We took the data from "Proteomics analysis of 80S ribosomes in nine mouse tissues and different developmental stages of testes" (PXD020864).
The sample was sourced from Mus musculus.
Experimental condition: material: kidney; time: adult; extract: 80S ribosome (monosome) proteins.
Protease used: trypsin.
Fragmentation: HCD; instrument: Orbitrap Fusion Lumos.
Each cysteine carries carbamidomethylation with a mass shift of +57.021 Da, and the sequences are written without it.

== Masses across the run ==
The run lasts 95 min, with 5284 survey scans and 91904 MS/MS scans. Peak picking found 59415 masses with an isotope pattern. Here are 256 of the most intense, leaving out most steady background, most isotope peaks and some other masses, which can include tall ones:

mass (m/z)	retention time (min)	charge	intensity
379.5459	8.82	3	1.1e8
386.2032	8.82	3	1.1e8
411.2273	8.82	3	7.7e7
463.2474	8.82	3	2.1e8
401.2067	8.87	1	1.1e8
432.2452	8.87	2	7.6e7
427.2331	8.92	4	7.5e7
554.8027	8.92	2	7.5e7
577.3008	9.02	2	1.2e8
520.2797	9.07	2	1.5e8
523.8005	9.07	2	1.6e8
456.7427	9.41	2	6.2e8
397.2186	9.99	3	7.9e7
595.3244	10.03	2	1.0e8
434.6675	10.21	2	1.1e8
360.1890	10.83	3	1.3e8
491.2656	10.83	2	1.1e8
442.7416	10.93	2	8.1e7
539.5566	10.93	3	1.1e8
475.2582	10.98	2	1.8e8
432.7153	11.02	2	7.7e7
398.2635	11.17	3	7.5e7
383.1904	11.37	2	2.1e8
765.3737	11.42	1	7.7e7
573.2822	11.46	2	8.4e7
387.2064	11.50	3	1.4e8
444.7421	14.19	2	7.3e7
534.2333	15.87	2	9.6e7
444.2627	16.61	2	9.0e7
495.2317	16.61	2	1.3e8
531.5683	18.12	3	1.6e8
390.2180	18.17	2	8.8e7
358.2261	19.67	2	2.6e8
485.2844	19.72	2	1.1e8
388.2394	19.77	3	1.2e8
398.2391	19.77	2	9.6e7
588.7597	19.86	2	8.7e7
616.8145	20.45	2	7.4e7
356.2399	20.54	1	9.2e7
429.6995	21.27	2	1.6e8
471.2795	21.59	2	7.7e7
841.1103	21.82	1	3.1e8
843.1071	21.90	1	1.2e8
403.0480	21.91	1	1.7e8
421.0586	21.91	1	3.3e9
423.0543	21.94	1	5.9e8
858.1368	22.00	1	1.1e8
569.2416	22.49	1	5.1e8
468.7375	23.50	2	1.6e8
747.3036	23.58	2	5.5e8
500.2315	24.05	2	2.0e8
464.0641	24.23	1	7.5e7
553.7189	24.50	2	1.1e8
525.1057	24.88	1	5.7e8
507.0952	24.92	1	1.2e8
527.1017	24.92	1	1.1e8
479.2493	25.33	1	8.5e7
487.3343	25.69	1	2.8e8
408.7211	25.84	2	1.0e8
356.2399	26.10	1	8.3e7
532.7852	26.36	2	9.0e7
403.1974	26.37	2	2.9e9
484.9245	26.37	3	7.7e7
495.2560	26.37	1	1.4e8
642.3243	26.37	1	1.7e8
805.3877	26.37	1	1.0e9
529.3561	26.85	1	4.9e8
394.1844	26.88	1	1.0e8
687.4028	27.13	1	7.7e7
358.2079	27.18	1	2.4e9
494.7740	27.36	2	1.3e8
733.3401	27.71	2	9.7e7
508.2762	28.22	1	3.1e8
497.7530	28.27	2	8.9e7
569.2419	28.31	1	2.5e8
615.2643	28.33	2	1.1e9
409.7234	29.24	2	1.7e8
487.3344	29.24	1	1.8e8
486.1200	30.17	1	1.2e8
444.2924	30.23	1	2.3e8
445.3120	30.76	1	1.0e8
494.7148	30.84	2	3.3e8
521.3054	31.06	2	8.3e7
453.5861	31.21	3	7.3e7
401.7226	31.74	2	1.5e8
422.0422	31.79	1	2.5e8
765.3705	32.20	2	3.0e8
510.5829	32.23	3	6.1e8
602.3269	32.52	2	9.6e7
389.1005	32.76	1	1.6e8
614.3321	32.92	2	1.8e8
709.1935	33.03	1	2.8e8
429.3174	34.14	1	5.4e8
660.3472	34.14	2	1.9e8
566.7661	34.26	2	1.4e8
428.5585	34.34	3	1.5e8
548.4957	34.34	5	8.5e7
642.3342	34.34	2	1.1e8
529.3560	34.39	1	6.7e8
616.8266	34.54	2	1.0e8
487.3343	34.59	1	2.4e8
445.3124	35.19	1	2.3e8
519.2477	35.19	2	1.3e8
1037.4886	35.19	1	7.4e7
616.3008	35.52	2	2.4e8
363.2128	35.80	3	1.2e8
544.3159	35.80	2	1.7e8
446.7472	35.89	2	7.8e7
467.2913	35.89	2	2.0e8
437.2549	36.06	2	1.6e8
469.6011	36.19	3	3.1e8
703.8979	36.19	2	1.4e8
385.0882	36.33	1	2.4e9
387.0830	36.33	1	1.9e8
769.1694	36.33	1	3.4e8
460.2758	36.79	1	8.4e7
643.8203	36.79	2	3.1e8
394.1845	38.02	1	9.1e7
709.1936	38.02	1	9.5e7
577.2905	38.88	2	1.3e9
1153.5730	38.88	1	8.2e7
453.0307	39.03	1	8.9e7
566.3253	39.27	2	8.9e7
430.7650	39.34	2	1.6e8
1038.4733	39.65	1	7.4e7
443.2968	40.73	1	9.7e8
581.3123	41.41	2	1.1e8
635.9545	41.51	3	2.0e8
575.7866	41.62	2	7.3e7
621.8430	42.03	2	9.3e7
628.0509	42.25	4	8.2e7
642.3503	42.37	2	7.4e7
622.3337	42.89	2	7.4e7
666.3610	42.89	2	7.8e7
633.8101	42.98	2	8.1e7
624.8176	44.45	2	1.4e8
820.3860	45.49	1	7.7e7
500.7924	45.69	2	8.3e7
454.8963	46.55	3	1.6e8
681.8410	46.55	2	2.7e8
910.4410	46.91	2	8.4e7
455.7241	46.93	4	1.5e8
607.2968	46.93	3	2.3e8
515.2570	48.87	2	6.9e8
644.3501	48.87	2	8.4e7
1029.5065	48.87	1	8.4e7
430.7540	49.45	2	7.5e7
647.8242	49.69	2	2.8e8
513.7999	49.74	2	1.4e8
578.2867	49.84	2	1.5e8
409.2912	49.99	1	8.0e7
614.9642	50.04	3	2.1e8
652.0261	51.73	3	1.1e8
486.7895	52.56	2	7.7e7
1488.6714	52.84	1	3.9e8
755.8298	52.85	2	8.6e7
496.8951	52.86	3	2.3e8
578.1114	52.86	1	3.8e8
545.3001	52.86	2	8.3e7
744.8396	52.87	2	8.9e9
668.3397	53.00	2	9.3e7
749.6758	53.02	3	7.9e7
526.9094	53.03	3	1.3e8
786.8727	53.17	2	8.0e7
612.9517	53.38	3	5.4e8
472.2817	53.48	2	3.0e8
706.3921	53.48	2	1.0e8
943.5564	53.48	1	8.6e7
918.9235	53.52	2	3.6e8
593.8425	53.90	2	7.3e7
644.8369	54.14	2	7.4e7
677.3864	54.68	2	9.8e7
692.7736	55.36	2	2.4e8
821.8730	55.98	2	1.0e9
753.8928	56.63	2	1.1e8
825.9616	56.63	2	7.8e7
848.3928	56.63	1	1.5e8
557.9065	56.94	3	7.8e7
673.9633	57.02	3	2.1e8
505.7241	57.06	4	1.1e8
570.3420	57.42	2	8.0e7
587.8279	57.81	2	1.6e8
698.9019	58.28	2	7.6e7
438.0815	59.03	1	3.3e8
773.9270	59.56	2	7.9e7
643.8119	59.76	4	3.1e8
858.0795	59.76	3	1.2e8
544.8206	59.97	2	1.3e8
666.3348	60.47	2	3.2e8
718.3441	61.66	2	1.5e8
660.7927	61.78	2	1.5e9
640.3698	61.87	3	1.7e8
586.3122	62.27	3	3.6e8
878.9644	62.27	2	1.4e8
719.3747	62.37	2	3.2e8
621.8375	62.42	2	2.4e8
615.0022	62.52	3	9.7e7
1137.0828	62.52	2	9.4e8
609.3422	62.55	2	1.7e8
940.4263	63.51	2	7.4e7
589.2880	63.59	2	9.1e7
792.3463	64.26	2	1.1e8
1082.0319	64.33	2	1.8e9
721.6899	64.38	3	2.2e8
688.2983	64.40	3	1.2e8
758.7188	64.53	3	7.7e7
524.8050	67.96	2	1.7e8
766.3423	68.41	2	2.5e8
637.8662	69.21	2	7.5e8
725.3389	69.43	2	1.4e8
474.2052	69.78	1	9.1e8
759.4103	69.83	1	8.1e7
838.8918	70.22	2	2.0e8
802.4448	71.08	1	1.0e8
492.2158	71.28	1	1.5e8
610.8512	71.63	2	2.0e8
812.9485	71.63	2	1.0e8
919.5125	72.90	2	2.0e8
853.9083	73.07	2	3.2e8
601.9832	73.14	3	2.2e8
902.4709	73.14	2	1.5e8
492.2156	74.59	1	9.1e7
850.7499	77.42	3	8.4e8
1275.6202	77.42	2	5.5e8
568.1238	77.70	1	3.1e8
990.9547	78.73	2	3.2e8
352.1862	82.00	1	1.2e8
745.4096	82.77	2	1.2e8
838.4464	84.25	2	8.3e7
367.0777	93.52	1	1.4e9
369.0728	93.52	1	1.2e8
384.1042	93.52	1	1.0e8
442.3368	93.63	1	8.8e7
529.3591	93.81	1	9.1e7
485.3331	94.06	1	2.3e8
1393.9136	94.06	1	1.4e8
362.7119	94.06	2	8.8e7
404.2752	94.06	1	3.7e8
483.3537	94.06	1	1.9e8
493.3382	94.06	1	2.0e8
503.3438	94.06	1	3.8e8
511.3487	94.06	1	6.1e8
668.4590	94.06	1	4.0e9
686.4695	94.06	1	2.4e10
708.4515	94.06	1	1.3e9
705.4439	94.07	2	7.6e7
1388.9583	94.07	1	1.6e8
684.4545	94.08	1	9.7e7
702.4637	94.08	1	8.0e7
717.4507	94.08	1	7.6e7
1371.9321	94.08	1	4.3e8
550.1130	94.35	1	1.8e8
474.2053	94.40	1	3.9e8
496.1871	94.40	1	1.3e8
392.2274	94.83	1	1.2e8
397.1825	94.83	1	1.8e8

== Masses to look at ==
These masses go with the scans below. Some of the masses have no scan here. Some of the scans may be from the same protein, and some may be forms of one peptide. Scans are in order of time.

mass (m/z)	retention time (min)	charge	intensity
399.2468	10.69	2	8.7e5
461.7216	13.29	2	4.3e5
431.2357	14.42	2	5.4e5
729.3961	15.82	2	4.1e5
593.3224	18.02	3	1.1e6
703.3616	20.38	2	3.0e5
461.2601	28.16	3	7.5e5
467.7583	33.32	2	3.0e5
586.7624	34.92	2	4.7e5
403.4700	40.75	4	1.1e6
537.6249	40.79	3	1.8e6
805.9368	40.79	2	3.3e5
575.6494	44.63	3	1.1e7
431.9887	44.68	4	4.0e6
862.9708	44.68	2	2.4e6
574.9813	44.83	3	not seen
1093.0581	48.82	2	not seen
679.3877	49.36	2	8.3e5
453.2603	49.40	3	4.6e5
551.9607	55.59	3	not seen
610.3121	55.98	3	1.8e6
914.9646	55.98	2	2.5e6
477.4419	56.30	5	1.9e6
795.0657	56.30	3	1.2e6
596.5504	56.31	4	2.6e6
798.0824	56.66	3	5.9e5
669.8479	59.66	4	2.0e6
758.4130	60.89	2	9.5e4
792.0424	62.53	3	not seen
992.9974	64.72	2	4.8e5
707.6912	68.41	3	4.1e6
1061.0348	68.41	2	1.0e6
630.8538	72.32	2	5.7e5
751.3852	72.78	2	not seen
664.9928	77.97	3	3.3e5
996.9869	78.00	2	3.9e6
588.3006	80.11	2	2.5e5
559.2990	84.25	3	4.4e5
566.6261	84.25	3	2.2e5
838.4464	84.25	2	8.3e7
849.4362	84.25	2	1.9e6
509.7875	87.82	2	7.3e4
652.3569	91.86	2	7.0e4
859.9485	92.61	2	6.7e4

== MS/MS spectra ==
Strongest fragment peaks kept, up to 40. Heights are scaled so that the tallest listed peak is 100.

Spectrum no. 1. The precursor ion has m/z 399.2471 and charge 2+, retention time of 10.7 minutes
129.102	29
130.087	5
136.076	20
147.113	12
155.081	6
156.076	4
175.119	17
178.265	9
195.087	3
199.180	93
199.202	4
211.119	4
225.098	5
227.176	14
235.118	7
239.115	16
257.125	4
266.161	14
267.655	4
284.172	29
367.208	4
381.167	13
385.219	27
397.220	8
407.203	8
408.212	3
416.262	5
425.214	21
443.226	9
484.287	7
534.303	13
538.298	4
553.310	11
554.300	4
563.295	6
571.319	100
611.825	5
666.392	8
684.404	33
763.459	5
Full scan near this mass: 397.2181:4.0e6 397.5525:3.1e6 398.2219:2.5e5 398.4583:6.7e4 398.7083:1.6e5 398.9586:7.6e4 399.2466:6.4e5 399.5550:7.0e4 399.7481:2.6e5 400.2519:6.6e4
Ion assignments: 571.319 = y5, 199.180 = a2, 684.404 = y6, 284.172 = y2, 129.102 = y1-H2O, 385.219 = y3, 425.214 = internal SVTH, 239.115 = internal TH, 227.176 = b2, 266.161 = y2-H2O, 147.113 = y1, 553.310 = y5-H2O, 666.392 = y6-H2O, 484.287 = y4, 130.087 = y1-NH3, 211.119 = internal TH-CO, 367.208 = y3-H2O
Interpretation: LLSVTHK 99%

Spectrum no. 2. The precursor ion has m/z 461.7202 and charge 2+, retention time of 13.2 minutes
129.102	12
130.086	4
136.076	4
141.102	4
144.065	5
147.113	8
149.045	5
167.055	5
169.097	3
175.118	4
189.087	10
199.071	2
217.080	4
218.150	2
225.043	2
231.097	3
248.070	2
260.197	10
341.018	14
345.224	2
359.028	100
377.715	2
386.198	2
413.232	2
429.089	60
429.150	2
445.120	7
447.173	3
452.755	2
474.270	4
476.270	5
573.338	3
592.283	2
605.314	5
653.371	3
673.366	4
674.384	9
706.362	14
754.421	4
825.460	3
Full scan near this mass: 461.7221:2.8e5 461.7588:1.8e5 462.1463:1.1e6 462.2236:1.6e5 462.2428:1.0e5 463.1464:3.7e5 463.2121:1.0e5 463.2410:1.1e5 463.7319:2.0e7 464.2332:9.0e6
Ion assignments: 706.362 = y6, 129.102 = y1-H2O, 189.087 = a2, 260.197 = y2, 147.113 = y1, 605.314 = y5, 476.270 = y4, 130.086 = y1-NH3, 217.080 = b2, 447.173 = b4, 199.071 = b2-H2O
Interpretation: DTTETDLK 90%
Further peaks fit a co-eluting peptide: SCTVEAVR (2+, m/z 461.23): 175.118 = y1, 248.070 = b2, 345.224 = y3, 474.270 = y4, 573.338 = y5, 674.384 = y6

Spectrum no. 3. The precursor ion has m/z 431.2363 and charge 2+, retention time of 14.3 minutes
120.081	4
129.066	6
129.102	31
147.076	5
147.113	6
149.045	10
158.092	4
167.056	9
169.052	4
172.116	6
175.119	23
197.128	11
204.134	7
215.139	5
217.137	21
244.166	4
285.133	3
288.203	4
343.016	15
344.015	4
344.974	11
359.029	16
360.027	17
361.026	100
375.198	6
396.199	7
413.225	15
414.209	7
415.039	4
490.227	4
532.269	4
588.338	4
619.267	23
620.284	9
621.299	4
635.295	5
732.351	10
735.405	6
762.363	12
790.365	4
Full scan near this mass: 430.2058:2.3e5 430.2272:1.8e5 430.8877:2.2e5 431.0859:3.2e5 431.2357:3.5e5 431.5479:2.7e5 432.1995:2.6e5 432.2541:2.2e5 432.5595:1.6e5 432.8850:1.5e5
Ion assignments: 129.102 = y1-H2O, 620.284 = y5, 147.113 = y1, 285.133 = b5-H2O(2+)
Interpretation: KLDDDKK 50%; else KEIESQK 5%; else anything else 45%

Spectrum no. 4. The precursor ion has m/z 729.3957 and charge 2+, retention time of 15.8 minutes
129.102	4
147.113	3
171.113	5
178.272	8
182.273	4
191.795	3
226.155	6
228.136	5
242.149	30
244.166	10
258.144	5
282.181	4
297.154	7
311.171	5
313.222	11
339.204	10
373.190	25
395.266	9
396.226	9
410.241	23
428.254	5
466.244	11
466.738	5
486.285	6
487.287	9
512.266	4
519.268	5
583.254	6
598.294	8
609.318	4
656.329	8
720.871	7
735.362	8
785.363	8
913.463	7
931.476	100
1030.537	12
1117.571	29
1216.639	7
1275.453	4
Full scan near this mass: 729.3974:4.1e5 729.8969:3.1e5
Ion assignments: 931.476 = y8, 242.149 = b3, 1117.571 = y10, 410.241 = b5-H2O, 1030.537 = y9, 466.244 = y8(2+), 735.362 = y6, 598.294 = y5, 656.329 = internal PVHNAH, 913.463 = y8-H2O, 1216.639 = y11, 720.871 = precursor-NH3(2+), 258.144 = y2-H2O, 228.136 = internal GAV, 171.113 = b2, 519.268 = internal PVHNA, 428.254 = b5, 129.102 = y1-H2O, 147.113 = y1
Interpretation: IGAVSVPVHNAHEK 99%

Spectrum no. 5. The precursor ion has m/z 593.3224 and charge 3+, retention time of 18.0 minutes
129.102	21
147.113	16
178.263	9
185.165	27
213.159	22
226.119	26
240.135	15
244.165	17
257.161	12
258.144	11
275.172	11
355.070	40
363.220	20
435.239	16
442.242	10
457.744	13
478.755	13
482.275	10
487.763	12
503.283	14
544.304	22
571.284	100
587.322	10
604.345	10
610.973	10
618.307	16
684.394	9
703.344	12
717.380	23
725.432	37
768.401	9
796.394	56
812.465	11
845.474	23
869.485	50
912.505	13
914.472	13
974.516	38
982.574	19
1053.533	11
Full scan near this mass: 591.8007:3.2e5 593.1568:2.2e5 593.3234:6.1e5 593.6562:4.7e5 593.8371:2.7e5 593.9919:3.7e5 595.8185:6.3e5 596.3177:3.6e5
Ion assignments: 571.284 = b5, 796.394 = b7, 869.485 = y8, 725.432 = y6, 226.119 = internal PQ, 129.102 = y1-H2O, 363.220 = y6(2+), 982.574 = y9, 244.165 = y2, 147.113 = y1, 240.135 = internal LGS-H2O, 257.161 = internal QK, 812.465 = y7, 1053.533 = b10, 258.144 = internal LGS, 604.345 = y11(2+), 442.242 = b4, 482.275 = internal PQQK, 587.322 = precursor-H2O(3+), 768.401 = a7
Interpretation: RGDLEPQLGSPQQKPK 99%

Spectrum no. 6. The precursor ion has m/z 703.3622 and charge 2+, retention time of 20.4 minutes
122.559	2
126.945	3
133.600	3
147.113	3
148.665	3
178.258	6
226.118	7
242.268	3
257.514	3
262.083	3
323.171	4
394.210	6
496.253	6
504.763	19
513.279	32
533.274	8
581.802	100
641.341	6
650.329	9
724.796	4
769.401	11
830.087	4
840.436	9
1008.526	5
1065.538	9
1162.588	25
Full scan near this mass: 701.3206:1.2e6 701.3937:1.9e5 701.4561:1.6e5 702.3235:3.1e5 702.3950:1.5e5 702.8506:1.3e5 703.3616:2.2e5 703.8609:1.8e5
Ion assignments: 581.802 = y12(2+), 513.279 = y5, 1162.588 = y12, 504.763 = y10(2+), 769.401 = y7, 1065.538 = y11, 840.436 = y8, 533.274 = y11(2+), 226.118 = b3-H2O, 394.210 = internal PGPAA, 641.341 = y6, 496.253 = y5-NH3, 1008.526 = y10, 323.171 = b4-H2O
Interpretation: GSVPGPAAQQPPGSR 99%

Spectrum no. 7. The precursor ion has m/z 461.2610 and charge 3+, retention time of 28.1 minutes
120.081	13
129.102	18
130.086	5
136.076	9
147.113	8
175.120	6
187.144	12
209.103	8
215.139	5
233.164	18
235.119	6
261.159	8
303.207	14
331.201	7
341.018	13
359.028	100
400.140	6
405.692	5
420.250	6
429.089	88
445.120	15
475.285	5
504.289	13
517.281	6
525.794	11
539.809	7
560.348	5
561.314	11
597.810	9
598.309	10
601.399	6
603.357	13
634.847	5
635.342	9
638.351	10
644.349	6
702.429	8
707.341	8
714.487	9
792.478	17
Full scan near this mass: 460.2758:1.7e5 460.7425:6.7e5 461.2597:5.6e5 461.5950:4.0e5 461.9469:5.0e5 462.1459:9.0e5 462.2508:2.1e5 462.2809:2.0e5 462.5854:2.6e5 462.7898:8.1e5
Ion assignments: 233.164 = a2, 504.289 = y4, 120.081 = imm F, 603.357 = y5, 525.794 = y9(2+), 561.314 = y10(2+), 702.429 = y6, 261.159 = b2, 517.281 = y9-NH3(2+), 420.250 = y7(2+), 175.120 = y1, 634.847 = y11(2+)
Interpretation: IFAPNHVVAK(carb)SR 85%; else anything else 15%

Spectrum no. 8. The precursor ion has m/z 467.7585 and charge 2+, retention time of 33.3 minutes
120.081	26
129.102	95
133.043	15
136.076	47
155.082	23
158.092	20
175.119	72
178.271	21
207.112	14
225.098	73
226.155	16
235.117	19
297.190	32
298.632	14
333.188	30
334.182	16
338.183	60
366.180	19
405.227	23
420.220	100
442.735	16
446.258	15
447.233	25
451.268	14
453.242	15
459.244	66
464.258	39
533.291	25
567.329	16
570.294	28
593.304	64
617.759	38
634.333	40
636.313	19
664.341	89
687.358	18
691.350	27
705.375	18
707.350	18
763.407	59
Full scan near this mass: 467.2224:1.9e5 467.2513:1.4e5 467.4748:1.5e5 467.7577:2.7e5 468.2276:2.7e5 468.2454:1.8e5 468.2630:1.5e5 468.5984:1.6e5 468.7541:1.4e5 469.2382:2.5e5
Ion assignments: 175.119 = y1, 459.244 = precursor-NH3(2+), 593.304 = y5, 120.081 = imm F, 158.092 = y1-NH3, 707.350 = y6
Interpretation: KVNFGDVR 90%

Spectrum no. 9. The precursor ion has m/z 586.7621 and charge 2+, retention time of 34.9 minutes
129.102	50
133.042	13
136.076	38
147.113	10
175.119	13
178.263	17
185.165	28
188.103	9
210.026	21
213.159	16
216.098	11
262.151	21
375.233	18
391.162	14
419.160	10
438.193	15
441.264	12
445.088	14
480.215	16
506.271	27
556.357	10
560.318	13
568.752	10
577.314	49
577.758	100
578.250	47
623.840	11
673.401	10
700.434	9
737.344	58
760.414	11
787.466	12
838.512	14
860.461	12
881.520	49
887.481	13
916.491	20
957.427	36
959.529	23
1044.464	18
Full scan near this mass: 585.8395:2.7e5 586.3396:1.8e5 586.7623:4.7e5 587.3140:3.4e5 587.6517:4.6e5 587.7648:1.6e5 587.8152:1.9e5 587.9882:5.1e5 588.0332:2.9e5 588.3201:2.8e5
Ion assignments: 577.758 = precursor-H2O(2+), 737.344 = y6, 577.314 = y5, 578.250 = precursor-NH3(2+), 136.076 = imm Y, 957.427 = y8, 506.271 = y4, 262.151 = y2, 1044.464 = y9, 375.233 = y3, 175.119 = y1, 133.042 = imm C(cam), 216.098 = b2, 419.160 = b4-NH3, 188.103 = a2
Interpretation: QSGYCAMISR 99%

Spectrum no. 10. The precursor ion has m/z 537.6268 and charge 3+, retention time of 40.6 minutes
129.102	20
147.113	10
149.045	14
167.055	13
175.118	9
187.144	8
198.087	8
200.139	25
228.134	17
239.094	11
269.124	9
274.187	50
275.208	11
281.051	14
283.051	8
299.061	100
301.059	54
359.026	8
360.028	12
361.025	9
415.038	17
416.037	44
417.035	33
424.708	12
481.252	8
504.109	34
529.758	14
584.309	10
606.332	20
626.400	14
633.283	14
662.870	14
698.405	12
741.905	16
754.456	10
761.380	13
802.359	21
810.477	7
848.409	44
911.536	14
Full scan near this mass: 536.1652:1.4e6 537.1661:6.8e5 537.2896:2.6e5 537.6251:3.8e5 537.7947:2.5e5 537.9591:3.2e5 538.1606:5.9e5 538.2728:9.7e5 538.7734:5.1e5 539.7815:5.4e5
Ion assignments: 129.102 = y1-H2O, 606.332 = y10(2+), 741.905 = y13(2+), 911.536 = y8, 662.870 = y11(2+), 698.405 = y12(2+), 275.208 = y2, 147.113 = y1, 584.309 = y5, 269.124 = b4-H2O, 198.087 = b3-H2O, 810.477 = y7
Interpretation: GASAINWTLIHGDKK 99%

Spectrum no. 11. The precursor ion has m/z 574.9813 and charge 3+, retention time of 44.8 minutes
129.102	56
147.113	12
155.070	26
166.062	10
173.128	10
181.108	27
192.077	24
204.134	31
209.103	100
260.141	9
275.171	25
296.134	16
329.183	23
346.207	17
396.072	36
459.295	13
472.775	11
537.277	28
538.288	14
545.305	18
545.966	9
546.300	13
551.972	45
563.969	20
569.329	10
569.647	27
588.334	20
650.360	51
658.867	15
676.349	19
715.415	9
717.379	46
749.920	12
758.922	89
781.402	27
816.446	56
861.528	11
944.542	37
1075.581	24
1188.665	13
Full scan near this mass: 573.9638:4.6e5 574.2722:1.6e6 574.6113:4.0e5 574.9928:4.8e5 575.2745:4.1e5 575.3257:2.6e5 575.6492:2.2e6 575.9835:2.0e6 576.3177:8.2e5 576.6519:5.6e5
Ion assignments: -
Interpretation: no peptide assigned

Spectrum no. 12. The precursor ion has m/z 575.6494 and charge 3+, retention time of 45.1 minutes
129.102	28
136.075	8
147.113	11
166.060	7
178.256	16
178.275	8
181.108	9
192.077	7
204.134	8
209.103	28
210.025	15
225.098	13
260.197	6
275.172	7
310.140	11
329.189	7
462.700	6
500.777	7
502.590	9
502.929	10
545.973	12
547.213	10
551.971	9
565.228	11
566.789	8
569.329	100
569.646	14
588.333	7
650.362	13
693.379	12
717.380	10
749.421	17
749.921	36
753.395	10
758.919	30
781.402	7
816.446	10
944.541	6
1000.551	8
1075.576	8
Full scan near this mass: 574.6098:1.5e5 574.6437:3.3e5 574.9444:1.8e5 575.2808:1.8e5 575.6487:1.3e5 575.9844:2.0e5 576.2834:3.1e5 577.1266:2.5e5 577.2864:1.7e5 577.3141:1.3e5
Ion assignments: 749.921 = y14-H2O(2+), 758.919 = y14(2+), 129.102 = y1-H2O, 209.103 = b2, 569.646 = precursor-H2O(3+), 650.362 = b6, 147.113 = y1, 816.446 = y8, 717.380 = y7, 551.971 = y15(3+), 181.108 = a2, 1075.576 = y10, 204.134 = y2, 781.402 = b7, 588.333 = y6, 275.172 = y3, 944.541 = y9
Interpretation: AHSIQIMKVEEIAAGK 99%

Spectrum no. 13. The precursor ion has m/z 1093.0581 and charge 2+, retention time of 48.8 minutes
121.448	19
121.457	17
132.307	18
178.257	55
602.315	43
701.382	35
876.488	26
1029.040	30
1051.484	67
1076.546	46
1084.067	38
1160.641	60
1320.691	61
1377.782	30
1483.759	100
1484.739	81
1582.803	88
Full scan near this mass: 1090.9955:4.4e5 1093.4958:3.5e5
Ion assignments: 1582.803 = y13, 1320.691 = y11, 1160.641 = y10, 602.315 = b6, 701.382 = b7, 876.488 = y7
Interpretation: KSSGEIVYCGQVFEKSPLR as its M+1 isotope 90%

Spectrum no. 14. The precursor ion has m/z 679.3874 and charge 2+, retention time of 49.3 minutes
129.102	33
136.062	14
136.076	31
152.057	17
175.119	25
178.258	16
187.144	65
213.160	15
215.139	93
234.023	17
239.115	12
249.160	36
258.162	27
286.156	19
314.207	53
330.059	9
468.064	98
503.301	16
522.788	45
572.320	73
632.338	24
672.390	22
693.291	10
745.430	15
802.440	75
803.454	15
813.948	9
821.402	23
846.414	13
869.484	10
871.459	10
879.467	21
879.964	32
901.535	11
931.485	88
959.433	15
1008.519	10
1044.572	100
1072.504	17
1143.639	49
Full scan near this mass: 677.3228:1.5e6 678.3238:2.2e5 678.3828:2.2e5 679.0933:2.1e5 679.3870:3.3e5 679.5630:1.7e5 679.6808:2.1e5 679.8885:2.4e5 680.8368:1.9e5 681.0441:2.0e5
Ion assignments: 1044.572 = y9, 215.139 = b2, 931.485 = y8, 802.440 = y7, 572.320 = y10(2+), 187.144 = a2, 314.207 = b3, 1143.639 = y10, 522.788 = y9(2+), 175.119 = y1, 632.338 = y5, 286.156 = y2-H2O, 503.301 = y4, 213.160 = internal LV, 745.430 = y6
Interpretation: TLVLEGLEKAER 99%

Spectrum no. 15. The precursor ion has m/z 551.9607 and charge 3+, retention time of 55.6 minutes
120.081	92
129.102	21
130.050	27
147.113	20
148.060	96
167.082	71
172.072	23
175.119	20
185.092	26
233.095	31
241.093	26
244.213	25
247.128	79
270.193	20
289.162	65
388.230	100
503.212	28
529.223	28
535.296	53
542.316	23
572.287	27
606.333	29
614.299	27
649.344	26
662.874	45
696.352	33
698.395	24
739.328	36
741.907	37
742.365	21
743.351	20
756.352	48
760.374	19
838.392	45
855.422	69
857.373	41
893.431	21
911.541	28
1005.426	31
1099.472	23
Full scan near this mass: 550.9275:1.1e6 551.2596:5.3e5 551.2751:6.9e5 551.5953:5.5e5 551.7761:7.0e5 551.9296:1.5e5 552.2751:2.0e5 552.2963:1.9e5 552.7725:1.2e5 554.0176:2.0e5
Ion assignments: 662.874 = y11(2+), 741.907 = y13(2+), 606.333 = y10(2+), 911.541 = y8, 241.093 = b3-H2O, 698.395 = y12(2+), 172.072 = b2, 129.102 = y1-H2O, 147.113 = y1, 743.351 = b7
Interpretation: (carb)-GASAINWTLIHGDKK 30%; else anything else 70%

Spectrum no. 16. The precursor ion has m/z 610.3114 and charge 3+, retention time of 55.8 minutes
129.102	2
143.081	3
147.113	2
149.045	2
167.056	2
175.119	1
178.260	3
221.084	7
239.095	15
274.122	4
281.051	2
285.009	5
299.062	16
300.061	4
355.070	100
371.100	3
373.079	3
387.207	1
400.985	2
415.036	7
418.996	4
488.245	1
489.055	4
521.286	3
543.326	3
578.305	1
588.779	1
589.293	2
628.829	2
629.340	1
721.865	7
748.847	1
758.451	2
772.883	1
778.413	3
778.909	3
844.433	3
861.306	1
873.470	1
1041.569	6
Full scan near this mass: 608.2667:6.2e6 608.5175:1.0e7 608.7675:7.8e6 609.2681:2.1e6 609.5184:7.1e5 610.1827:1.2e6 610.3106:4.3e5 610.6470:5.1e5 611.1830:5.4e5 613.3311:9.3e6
Ion assignments: 721.865 = y14(2+), 1041.569 = y10, 274.122 = b2, 543.326 = y5, 521.286 = y10(2+), 778.909 = y15(2+) M+1, 778.413 = y15(2+), 143.081 = b1, 628.829 = y12(2+), 758.451 = y7, 873.470 = y8, 175.119 = y1, 387.207 = b3, 578.305 = y11(2+)
Interpretation: (carb)-VMLGETNPADSKPGTIR 85%; else anything else 15%

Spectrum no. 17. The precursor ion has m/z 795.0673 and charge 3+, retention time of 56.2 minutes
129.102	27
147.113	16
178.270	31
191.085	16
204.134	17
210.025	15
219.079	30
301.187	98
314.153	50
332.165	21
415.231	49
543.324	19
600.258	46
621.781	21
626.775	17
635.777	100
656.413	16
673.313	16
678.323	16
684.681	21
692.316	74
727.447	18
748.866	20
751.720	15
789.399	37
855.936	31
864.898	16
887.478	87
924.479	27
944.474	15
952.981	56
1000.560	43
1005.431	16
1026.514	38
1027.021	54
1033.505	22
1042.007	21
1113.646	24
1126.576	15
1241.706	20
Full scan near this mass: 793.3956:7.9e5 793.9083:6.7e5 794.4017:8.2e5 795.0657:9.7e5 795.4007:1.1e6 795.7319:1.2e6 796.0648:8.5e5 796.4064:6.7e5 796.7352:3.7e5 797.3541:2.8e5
Ion assignments: 635.777 = b13(2+), 301.187 = y3, 887.478 = y8, 692.316 = b14(2+), 952.981 = y19(2+), 1027.021 = y20(2+) M+1, 314.153 = b3-H2O, 415.231 = y4, 600.258 = b12(2+), 1000.560 = y9, 1026.514 = y20(2+), 789.399 = precursor-NH3(3+), 855.936 = y17(2+), 219.079 = b2, 129.102 = y1-H2O, 924.479 = y18(2+), 1113.646 = y10, 1033.505 = b20-NH3(2+), 1042.007 = b20(2+), 684.681 = y20(3+), 332.165 = b3, 1241.706 = y12, 748.866 = b15(2+), 543.324 = y5, 727.447 = y7, 204.134 = y2, 626.775 = b13-H2O(2+), 1005.431 = b10, 191.085 = a2, 147.113 = y1, 673.313 = b6, 656.413 = y6, 944.474 = y19-NH3(2+), 1126.576 = y22(2+)
Interpretation: MSIFGHSMGGHGALICALKNPGK 99%

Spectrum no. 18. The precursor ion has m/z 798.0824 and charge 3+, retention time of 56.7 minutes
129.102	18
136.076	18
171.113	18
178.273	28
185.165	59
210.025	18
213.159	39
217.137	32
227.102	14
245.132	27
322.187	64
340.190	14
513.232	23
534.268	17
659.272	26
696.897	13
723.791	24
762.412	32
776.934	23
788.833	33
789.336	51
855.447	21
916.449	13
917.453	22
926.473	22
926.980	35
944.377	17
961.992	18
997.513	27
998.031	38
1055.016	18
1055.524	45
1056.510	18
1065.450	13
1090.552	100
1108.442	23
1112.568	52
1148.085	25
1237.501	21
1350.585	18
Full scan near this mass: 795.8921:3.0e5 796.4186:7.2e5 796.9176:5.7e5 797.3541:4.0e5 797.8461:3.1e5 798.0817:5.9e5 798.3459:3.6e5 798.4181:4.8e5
Ion assignments: 1090.552 = y20(2+), 322.187 = y2, 185.165 = a2, 1055.524 = y19(2+) M+1, 213.159 = b2, 762.412 = y13(2+), 997.513 = y18(2+), 926.473 = b10, 855.447 = y7, 1055.016 = y19(2+), 961.992 = y17(2+), 534.268 = y4
Interpretation: IVADAANVDGRENLVAIHPDFR 90%

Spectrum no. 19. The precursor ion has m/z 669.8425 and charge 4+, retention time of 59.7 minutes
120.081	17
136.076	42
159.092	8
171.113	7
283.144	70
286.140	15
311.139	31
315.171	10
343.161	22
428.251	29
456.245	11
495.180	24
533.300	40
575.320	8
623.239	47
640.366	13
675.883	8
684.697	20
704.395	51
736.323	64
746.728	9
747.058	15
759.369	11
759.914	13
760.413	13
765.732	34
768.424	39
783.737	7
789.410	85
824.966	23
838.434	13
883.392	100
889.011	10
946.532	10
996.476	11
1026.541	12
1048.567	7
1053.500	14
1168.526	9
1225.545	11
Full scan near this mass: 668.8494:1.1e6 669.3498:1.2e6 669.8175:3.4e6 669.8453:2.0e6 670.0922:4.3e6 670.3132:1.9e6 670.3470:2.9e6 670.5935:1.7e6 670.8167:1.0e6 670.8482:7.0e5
Ion assignments: 789.410 = y21(3+), 283.144 = a2, 704.395 = y13(2+), 136.076 = imm Y, 533.300 = y9(2+), 768.424 = y14(2+), 765.732 = y20(3+), 311.139 = b2, 824.966 = y15(2+), 684.697 = y18(3+), 120.081 = imm F, 747.058 = y19(3+) M+1, 838.434 = y22(3+), 760.413 = y14-NH3(2+) M+1, 640.366 = y11(2+), 759.914 = y14-NH3(2+), 1026.541 = y18(2+), 946.532 = y17(2+), 889.011 = y16(2+), 746.728 = y19(3+), 675.883 = y12(2+), 159.092 = imm W, 1048.567 = y9-NH3
Interpretation: YFAGWCDKIQGATIPINQARPNR 99%
Further peaks fit a co-eluting peptide: LGDGLFLQCCR (2+, m/z 669.81): 171.113 = b2, 286.140 = b3, 343.161 = b4, 456.245 = b5, 495.180 = y3, 623.239 = y4, 736.323 = y5, 883.392 = y6, 996.476 = y7, 1053.500 = y8, 1168.526 = y9, 1225.545 = y10

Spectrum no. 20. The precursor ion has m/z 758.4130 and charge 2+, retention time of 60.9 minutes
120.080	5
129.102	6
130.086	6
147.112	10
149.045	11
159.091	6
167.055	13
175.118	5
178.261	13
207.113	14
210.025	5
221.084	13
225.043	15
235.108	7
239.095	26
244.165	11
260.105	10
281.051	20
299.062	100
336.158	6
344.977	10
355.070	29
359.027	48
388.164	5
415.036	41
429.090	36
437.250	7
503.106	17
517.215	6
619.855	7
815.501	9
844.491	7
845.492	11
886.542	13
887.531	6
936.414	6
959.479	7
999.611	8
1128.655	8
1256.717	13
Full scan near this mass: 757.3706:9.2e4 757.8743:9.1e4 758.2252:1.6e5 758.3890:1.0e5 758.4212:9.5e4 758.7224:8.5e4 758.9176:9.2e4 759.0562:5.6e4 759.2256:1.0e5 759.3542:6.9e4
Ion assignments: 886.542 = y8, 1256.717 = y11, 260.105 = b2, 147.112 = y1, 815.501 = y7, 999.611 = y9, 1128.655 = y10, 619.855 = y11-H2O(2+), 129.102 = y1-H2O, 517.215 = b4, 130.086 = y1-NH3, 388.164 = b3
Interpretation: MQQEIALQQVLSK 99%

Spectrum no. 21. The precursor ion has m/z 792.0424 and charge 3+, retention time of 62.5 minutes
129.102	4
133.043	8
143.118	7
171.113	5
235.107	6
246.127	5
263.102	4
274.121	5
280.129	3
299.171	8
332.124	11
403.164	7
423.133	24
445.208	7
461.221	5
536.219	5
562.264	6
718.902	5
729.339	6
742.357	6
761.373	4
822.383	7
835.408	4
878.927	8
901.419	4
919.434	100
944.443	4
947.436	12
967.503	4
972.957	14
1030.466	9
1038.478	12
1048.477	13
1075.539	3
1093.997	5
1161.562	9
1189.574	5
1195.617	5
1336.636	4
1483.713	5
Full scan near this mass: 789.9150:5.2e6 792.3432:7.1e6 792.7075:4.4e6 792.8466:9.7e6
Ion assignments: 972.957 = y18(2+), 1038.478 = b10, 947.436 = y9, 299.171 = b3, 133.043 = imm C(cam), 878.927 = y16(2+), 143.118 = a2, 742.357 = y13(2+), 1189.574 = y11, 1483.713 = y13, 1093.997 = y20-NH3(2+), 171.113 = b2, 1336.636 = y12, 944.443 = y17(2+), 835.408 = y15(2+), 761.373 = y7, 1075.539 = y10
Interpretation: AVQMGMSSVFFNKGENCIAAGR 99%

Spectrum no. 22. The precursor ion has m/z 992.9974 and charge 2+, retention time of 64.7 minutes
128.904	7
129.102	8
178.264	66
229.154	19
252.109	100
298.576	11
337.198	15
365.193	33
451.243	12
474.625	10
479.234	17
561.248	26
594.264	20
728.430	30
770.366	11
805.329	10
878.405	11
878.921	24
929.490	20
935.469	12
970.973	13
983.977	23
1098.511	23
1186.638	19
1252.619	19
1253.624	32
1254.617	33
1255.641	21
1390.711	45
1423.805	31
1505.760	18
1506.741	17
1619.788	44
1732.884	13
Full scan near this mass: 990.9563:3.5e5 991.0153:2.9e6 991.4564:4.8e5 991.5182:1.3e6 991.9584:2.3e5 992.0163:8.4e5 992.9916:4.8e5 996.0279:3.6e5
Ion assignments: 252.109 = b3, 1390.711 = y12, 1619.788 = y14, 365.193 = b4, 728.430 = y6, 983.977 = precursor-NH3(2+), 594.264 = b6, 1186.638 = y10, 229.154 = y2, 1505.760 = y13, 479.234 = b5, 337.198 = a4, 1732.884 = y15, 451.243 = a5, 935.469 = y16(2+)
Interpretation: GGHINDGFLTEDERLTPL as its M+1 isotope 90%

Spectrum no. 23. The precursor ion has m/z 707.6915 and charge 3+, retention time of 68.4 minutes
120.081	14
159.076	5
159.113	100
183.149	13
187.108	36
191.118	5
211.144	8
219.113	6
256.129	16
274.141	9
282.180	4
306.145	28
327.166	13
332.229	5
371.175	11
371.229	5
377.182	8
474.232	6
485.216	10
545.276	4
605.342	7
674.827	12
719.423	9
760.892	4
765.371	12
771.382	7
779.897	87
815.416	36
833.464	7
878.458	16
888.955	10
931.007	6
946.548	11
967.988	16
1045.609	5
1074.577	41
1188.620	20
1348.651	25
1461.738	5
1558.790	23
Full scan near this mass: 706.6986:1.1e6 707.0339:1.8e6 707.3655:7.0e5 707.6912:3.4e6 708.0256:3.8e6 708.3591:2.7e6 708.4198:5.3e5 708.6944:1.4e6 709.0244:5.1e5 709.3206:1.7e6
Ion assignments: 159.113 = a2, 779.897 = y13(2+), 1074.577 = y9, 815.416 = y14(2+), 187.108 = b2, 306.145 = internal SAF, 1348.651 = y11, 1558.790 = y13, 1188.620 = y10, 256.129 = b3-H2O, 967.988 = y17(2+), 878.458 = y7, 120.081 = imm F, 183.149 = internal PI-CO, 327.166 = b4-H2O, 674.827 = y11(2+), 765.371 = y6, 371.175 = internal PIC, 888.955 = y15(2+), 485.216 = internal PICN, 274.141 = b3, 377.182 = internal SAFA, 211.144 = internal PI, 771.382 = y13-NH3(2+), 605.342 = y5, 219.113 = internal AF, 474.232 = b5-H2O, 332.229 = y3, 191.118 = internal AF-CO, 159.076 = internal SA, 1461.738 = y12, 282.180 = internal API, 545.276 = b6-H2O
Interpretation: SVSAFAPICNPVLCSWGKK 99%

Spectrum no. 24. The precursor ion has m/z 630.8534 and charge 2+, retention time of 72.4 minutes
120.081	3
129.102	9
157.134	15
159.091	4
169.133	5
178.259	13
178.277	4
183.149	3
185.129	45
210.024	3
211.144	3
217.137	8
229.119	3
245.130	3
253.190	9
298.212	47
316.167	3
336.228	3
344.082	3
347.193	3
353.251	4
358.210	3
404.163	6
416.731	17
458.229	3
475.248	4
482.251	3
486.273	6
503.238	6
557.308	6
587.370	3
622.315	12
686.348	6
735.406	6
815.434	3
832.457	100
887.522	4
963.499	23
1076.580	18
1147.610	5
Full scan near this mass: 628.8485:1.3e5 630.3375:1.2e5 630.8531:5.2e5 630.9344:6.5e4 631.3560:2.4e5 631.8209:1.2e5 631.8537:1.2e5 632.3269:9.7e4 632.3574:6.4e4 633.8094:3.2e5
Ion assignments: 832.457 = y7, 298.212 = b3, 185.129 = b2, 963.499 = y8, 1076.580 = y9, 416.731 = y7(2+), 157.134 = a2, 622.315 = y5, 129.102 = y1-H2O, 217.137 = internal LM-CO, 735.406 = y6, 686.348 = internal PLFQAE, 486.273 = internal PLFQ, 557.308 = internal PLFQA, 1147.610 = y10, 475.248 = y4, 316.167 = internal ALM, 347.193 = y3, 183.149 = internal PL-CO, 245.130 = internal LM, 458.229 = y4-NH3, 211.144 = internal PL, 120.081 = imm F, 482.251 = y8(2+), 815.434 = y7-NH3, 358.210 = internal PLF
Interpretation: IALMPLFQAEK 99%

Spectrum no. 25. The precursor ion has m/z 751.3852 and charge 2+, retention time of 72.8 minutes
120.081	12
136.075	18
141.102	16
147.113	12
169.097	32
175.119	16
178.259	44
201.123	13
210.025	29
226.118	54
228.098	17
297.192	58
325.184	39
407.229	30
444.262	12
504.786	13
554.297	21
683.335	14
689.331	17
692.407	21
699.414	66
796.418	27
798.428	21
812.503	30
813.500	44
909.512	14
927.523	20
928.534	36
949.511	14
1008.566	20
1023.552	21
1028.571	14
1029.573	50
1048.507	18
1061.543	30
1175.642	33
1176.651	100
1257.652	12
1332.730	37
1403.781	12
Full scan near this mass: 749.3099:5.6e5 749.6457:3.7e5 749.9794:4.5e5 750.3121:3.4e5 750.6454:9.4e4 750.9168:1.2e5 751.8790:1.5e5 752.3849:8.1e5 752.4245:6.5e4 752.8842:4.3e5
Ion assignments: -
Interpretation: not identified

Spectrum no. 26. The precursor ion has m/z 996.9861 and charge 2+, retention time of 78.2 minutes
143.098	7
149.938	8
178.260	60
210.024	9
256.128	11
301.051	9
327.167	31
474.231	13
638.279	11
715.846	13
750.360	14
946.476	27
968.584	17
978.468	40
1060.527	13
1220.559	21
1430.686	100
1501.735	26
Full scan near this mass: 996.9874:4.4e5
Relative to scan 23, this peptide measures about 128.10 Da lighter. Shifted by that mass: scan 23's y7 to 750.360 (y6 here), y9 to 946.476 (y8 here), y10 to 1060.527 (y9 here), y11 to 1220.559 (y10 here), y13 to 1430.686 (y12 here).
Ion assignments: 1430.686 = y12, 327.167 = b4-H2O, 946.476 = y8, 1501.735 = y13, 1220.559 = y10, 750.360 = y6, 474.231 = b5-H2O, 1060.527 = y9, 715.846 = y12(2+), 256.128 = b3-H2O
Interpretation: SVSAFAPICNPVLCSWGK 90%

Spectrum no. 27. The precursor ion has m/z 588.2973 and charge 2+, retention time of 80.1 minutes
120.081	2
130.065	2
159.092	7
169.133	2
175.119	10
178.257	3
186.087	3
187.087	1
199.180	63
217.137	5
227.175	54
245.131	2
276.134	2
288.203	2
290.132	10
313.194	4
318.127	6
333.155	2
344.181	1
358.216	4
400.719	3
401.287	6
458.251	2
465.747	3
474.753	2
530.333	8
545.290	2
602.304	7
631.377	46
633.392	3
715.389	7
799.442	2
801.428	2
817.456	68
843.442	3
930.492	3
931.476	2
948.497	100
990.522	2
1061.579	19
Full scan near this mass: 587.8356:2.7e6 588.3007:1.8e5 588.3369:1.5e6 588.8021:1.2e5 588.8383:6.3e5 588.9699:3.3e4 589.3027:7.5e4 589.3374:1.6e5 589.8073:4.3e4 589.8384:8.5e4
Ion assignments: 175.119 = y1, 715.389 = y6, 602.304 = y5, 159.092 = imm W, 186.087 = b2, 843.442 = y7, 120.081 = imm F, 545.290 = y4, 333.155 = b3, 458.251 = y3, 990.522 = y8
Interpretation: (carb)-AAFQLGSPWR 40%; else anything else 60%

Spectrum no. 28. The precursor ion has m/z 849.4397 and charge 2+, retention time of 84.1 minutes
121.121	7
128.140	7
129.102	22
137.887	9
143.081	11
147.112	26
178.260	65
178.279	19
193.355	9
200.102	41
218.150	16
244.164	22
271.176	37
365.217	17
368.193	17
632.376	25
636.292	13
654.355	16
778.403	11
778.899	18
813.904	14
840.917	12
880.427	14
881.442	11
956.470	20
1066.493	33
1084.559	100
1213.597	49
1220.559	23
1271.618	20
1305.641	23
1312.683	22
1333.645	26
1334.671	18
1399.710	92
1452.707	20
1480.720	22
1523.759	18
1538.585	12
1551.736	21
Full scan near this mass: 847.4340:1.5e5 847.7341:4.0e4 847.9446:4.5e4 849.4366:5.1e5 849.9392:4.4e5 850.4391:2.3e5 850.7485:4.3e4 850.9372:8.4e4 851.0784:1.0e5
Ion assignments: 1399.710 = y12, 1213.597 = y10, 200.102 = b3, 1066.493 = b10, 1333.645 = b13, 147.112 = y1, 632.376 = y6, 1220.559 = b12, 129.102 = y1-H2O, 1480.720 = b14, 1312.683 = y11, 1551.736 = b15, 1523.759 = a15, 778.899 = y14(2+) M+1, 368.193 = b5-H2O, 365.217 = y3, 218.150 = y2, 813.904 = y15(2+), 880.427 = b9, 636.292 = b7, 840.917 = precursor-NH3(2+), 778.403 = y14(2+), 143.081 = b2
Interpretation: AAGVSVEPFWPGLFAK, carrying a sodium ion in place of a proton (+21.982 Da) at an undetermined site 90%

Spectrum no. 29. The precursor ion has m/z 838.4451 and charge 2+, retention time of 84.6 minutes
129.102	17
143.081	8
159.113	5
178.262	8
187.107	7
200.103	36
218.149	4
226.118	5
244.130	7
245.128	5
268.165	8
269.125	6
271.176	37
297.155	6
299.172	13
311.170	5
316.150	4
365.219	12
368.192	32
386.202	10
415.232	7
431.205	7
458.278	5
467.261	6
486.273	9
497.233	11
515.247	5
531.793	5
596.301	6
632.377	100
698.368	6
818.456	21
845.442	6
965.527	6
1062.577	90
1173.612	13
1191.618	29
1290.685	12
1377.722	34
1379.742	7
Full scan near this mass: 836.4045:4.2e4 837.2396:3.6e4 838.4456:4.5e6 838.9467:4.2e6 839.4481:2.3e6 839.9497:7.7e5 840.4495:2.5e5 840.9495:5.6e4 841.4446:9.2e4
Compared with scan 28, this peptide measures about 21.99 Da lighter. The peaks in common include that scan's b2, b3, y2, y3 and y6. Moved by the same mass: that scan's y10 to 1191.618, y11 to 1290.685, y12 to 1377.722.
Ion assignments: 632.377 = y6, 1062.577 = y9, 271.176 = a4, 200.103 = b3, 1377.722 = y12, 368.192 = b5-H2O, 1191.618 = y10, 818.456 = y7, 129.102 = y1-H2O, 299.172 = b4, 1173.612 = y10-H2O, 1290.685 = y11, 365.219 = y3, 386.202 = b5, 486.273 = internal PGLFA, 268.165 = internal PGL, 143.081 = b2, 187.107 = internal VS, 244.130 = internal GVS, 415.232 = internal PGLF, 431.205 = internal PFW, 698.368 = internal PFWPGL, 467.261 = b6-H2O, 965.527 = y8, 596.301 = b7-H2O, 159.113 = internal VS-CO, 245.128 = internal PF, 226.118 = internal GVS-H2O, 531.793 = y9(2+), 316.150 = internal SVE, 218.149 = y2
Interpretation: AAGVSVEPFWPGLFAK 99%

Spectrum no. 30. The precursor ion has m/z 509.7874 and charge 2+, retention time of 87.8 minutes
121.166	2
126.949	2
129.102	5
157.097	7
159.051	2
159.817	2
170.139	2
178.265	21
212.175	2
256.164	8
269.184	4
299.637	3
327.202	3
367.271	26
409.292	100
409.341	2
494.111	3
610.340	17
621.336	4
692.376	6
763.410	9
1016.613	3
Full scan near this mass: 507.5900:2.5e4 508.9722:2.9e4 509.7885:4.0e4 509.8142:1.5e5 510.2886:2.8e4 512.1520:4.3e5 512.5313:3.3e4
Ion assignments: 763.410 = y7, 256.164 = b2, 157.097 = b1, 692.376 = y6, 129.102 = a1, 621.336 = y5, 327.202 = b3
Interpretation: (carb)-LVAAFGELR 90%

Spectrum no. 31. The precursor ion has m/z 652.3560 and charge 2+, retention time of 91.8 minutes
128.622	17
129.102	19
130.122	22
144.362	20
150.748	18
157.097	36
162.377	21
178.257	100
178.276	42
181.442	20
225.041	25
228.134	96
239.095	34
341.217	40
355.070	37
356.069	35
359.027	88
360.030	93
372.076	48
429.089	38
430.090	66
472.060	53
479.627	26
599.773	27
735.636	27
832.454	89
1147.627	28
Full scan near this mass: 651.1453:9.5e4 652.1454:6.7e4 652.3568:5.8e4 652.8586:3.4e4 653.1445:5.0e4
Ion assignments: 228.134 = b2, 832.454 = y7, 341.217 = b3, 157.097 = b1, 1147.627 = y10, 129.102 = a1
Interpretation: (carb)-IALMPLFQAEK 40%; else anything else 60%

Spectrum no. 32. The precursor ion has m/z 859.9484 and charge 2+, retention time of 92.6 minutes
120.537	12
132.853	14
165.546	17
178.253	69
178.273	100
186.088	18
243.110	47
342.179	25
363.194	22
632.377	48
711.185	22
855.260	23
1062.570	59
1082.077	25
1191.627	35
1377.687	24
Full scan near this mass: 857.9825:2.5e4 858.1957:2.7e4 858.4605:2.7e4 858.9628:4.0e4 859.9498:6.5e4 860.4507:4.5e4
Ion assignments: 1062.570 = y9, 632.377 = y6, 243.110 = b3, 1191.627 = y10, 342.179 = b4, 186.088 = b2
Interpretation: (carb)-AAGVSVEPFWPGLFAK 40%; else anything else 60%

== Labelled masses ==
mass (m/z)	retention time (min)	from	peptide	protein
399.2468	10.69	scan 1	LLSVTHK	Vwa8
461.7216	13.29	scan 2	DTTETDLK	Vwa8
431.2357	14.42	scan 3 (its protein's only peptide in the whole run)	KLDDDKK (uncertain)	Tcf4, if the peptide is right (rests on one peptide)
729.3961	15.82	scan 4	IGAVSVPVHNAHEK	Vwa8
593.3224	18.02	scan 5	RGDLEPQLGSPQQKPK	Vwa8
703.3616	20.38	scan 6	GSVPGPAAQQPPGSR	Tpcn1
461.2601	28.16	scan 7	IFAPNHVVAK(carb)SR	Rpl18a
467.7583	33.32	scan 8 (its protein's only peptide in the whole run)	KVNFGDVR	Mypn (rests on one peptide)
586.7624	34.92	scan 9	QSGYCAMISR	Ndufaf1
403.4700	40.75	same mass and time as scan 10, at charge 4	GASAINWTLIHGDKK	Aldh1l1
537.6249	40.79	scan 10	GASAINWTLIHGDKK	Aldh1l1
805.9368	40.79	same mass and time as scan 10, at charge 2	GASAINWTLIHGDKK	Aldh1l1
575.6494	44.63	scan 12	AHSIQIMKVEEIAAGK	Rpl18a
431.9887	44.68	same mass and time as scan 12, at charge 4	AHSIQIMKVEEIAAGK	Rpl18a
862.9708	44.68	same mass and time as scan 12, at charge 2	AHSIQIMKVEEIAAGK	Rpl18a
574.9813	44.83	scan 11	unknown	-
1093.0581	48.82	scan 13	KSSGEIVYCGQVFEKSPLR as its M+1 isotope	Rpl18a
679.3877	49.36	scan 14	TLVLEGLEKAER	Vwa8
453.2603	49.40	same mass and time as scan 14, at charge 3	TLVLEGLEKAER	Vwa8
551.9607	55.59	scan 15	(carb)-GASAINWTLIHGDKK (only a guess)	Aldh1l1, if the peptide is right
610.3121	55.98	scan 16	(carb)-VMLGETNPADSKPGTIR	Nme1 (or a close relative)
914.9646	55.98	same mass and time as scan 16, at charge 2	(carb)-VMLGETNPADSKPGTIR	Nme1 (or a close relative)
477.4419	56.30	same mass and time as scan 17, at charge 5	MSIFGHSMGGHGALICALKNPGK	Esd
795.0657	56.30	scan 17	MSIFGHSMGGHGALICALKNPGK	Esd
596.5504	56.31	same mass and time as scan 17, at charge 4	MSIFGHSMGGHGALICALKNPGK	Esd
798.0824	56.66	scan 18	IVADAANVDGRENLVAIHPDFR	Vwa8
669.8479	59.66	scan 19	YFAGWCDKIQGATIPINQARPNR	Aldh1l1
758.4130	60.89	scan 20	MQQEIALQQVLSK	Mcur1
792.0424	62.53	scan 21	AVQMGMSSVFFNKGENCIAAGR	Aldh1l1
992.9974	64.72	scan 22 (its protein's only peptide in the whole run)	GGHINDGFLTEDERLTPL as its M+1 isotope	Cltrn (rests on one peptide)
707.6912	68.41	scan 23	SVSAFAPICNPVLCSWGKK	Esd
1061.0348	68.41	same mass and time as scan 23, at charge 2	SVSAFAPICNPVLCSWGKK	Esd
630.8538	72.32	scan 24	IALMPLFQAEK	Ndufa13
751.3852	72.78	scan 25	unknown	-
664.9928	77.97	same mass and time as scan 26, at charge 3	SVSAFAPICNPVLCSWGK	Esd
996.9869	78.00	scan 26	SVSAFAPICNPVLCSWGK	Esd
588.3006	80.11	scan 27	(carb)-AAFQLGSPWR (only a guess)	Aldh2, if the peptide is right
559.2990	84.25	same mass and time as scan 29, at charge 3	AAGVSVEPFWPGLFAK	Rplp1
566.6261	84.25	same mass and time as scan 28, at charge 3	AAGVSVEPFWPGLFAK, carrying a sodium ion in place of a proton (+21.982 Da) at an undetermined site	Rplp1
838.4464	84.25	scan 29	AAGVSVEPFWPGLFAK	Rplp1
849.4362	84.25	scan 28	AAGVSVEPFWPGLFAK and a sodium ion in place of a proton (+21.982 Da), position not fixed by the fragments	Rplp1
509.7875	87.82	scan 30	(carb)-LVAAFGELR	Vwa8
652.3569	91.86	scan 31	(carb)-IALMPLFQAEK (only a guess)	Ndufa13, if the peptide is right
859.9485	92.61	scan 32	(carb)-AAGVSVEPFWPGLFAK (only a guess)	Rplp1, if the peptide is right

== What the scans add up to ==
- Scans 1, 2, 4, 5, 14, 18 and 30: 7 peptides of von Willebrand factor A domain-containing protein 8 (Vwa8, Q8CC88). These scans cover residues 138-145, 171-182, 634-640, 732-745, 876-897, 954-962 and 1698-1713 of its 1905 residues.
- Scans 7, 12 and 13: 3 peptides of Large ribosomal subunit protein eL20 (Rpl18a, P62717). These scans cover residues 32-43, 56-74 and 121-136 of its 176 residues.
- Scans 10, 19 and 21: 3 peptides of Cytosolic 10-formyltetrahydrofolate dehydrogenase (Aldh1l1, Q8R0Y6). These scans cover residues 115-129, 532-554 and 691-712 of its 902 residues. Scan 15 may belong here too.
- Scans 17, 23 and 26: 3 peptides of S-formylglutathione hydrolase (Esd, Q9R0P3). These scans cover residues 143-165 and 168-186 of its 282 residues.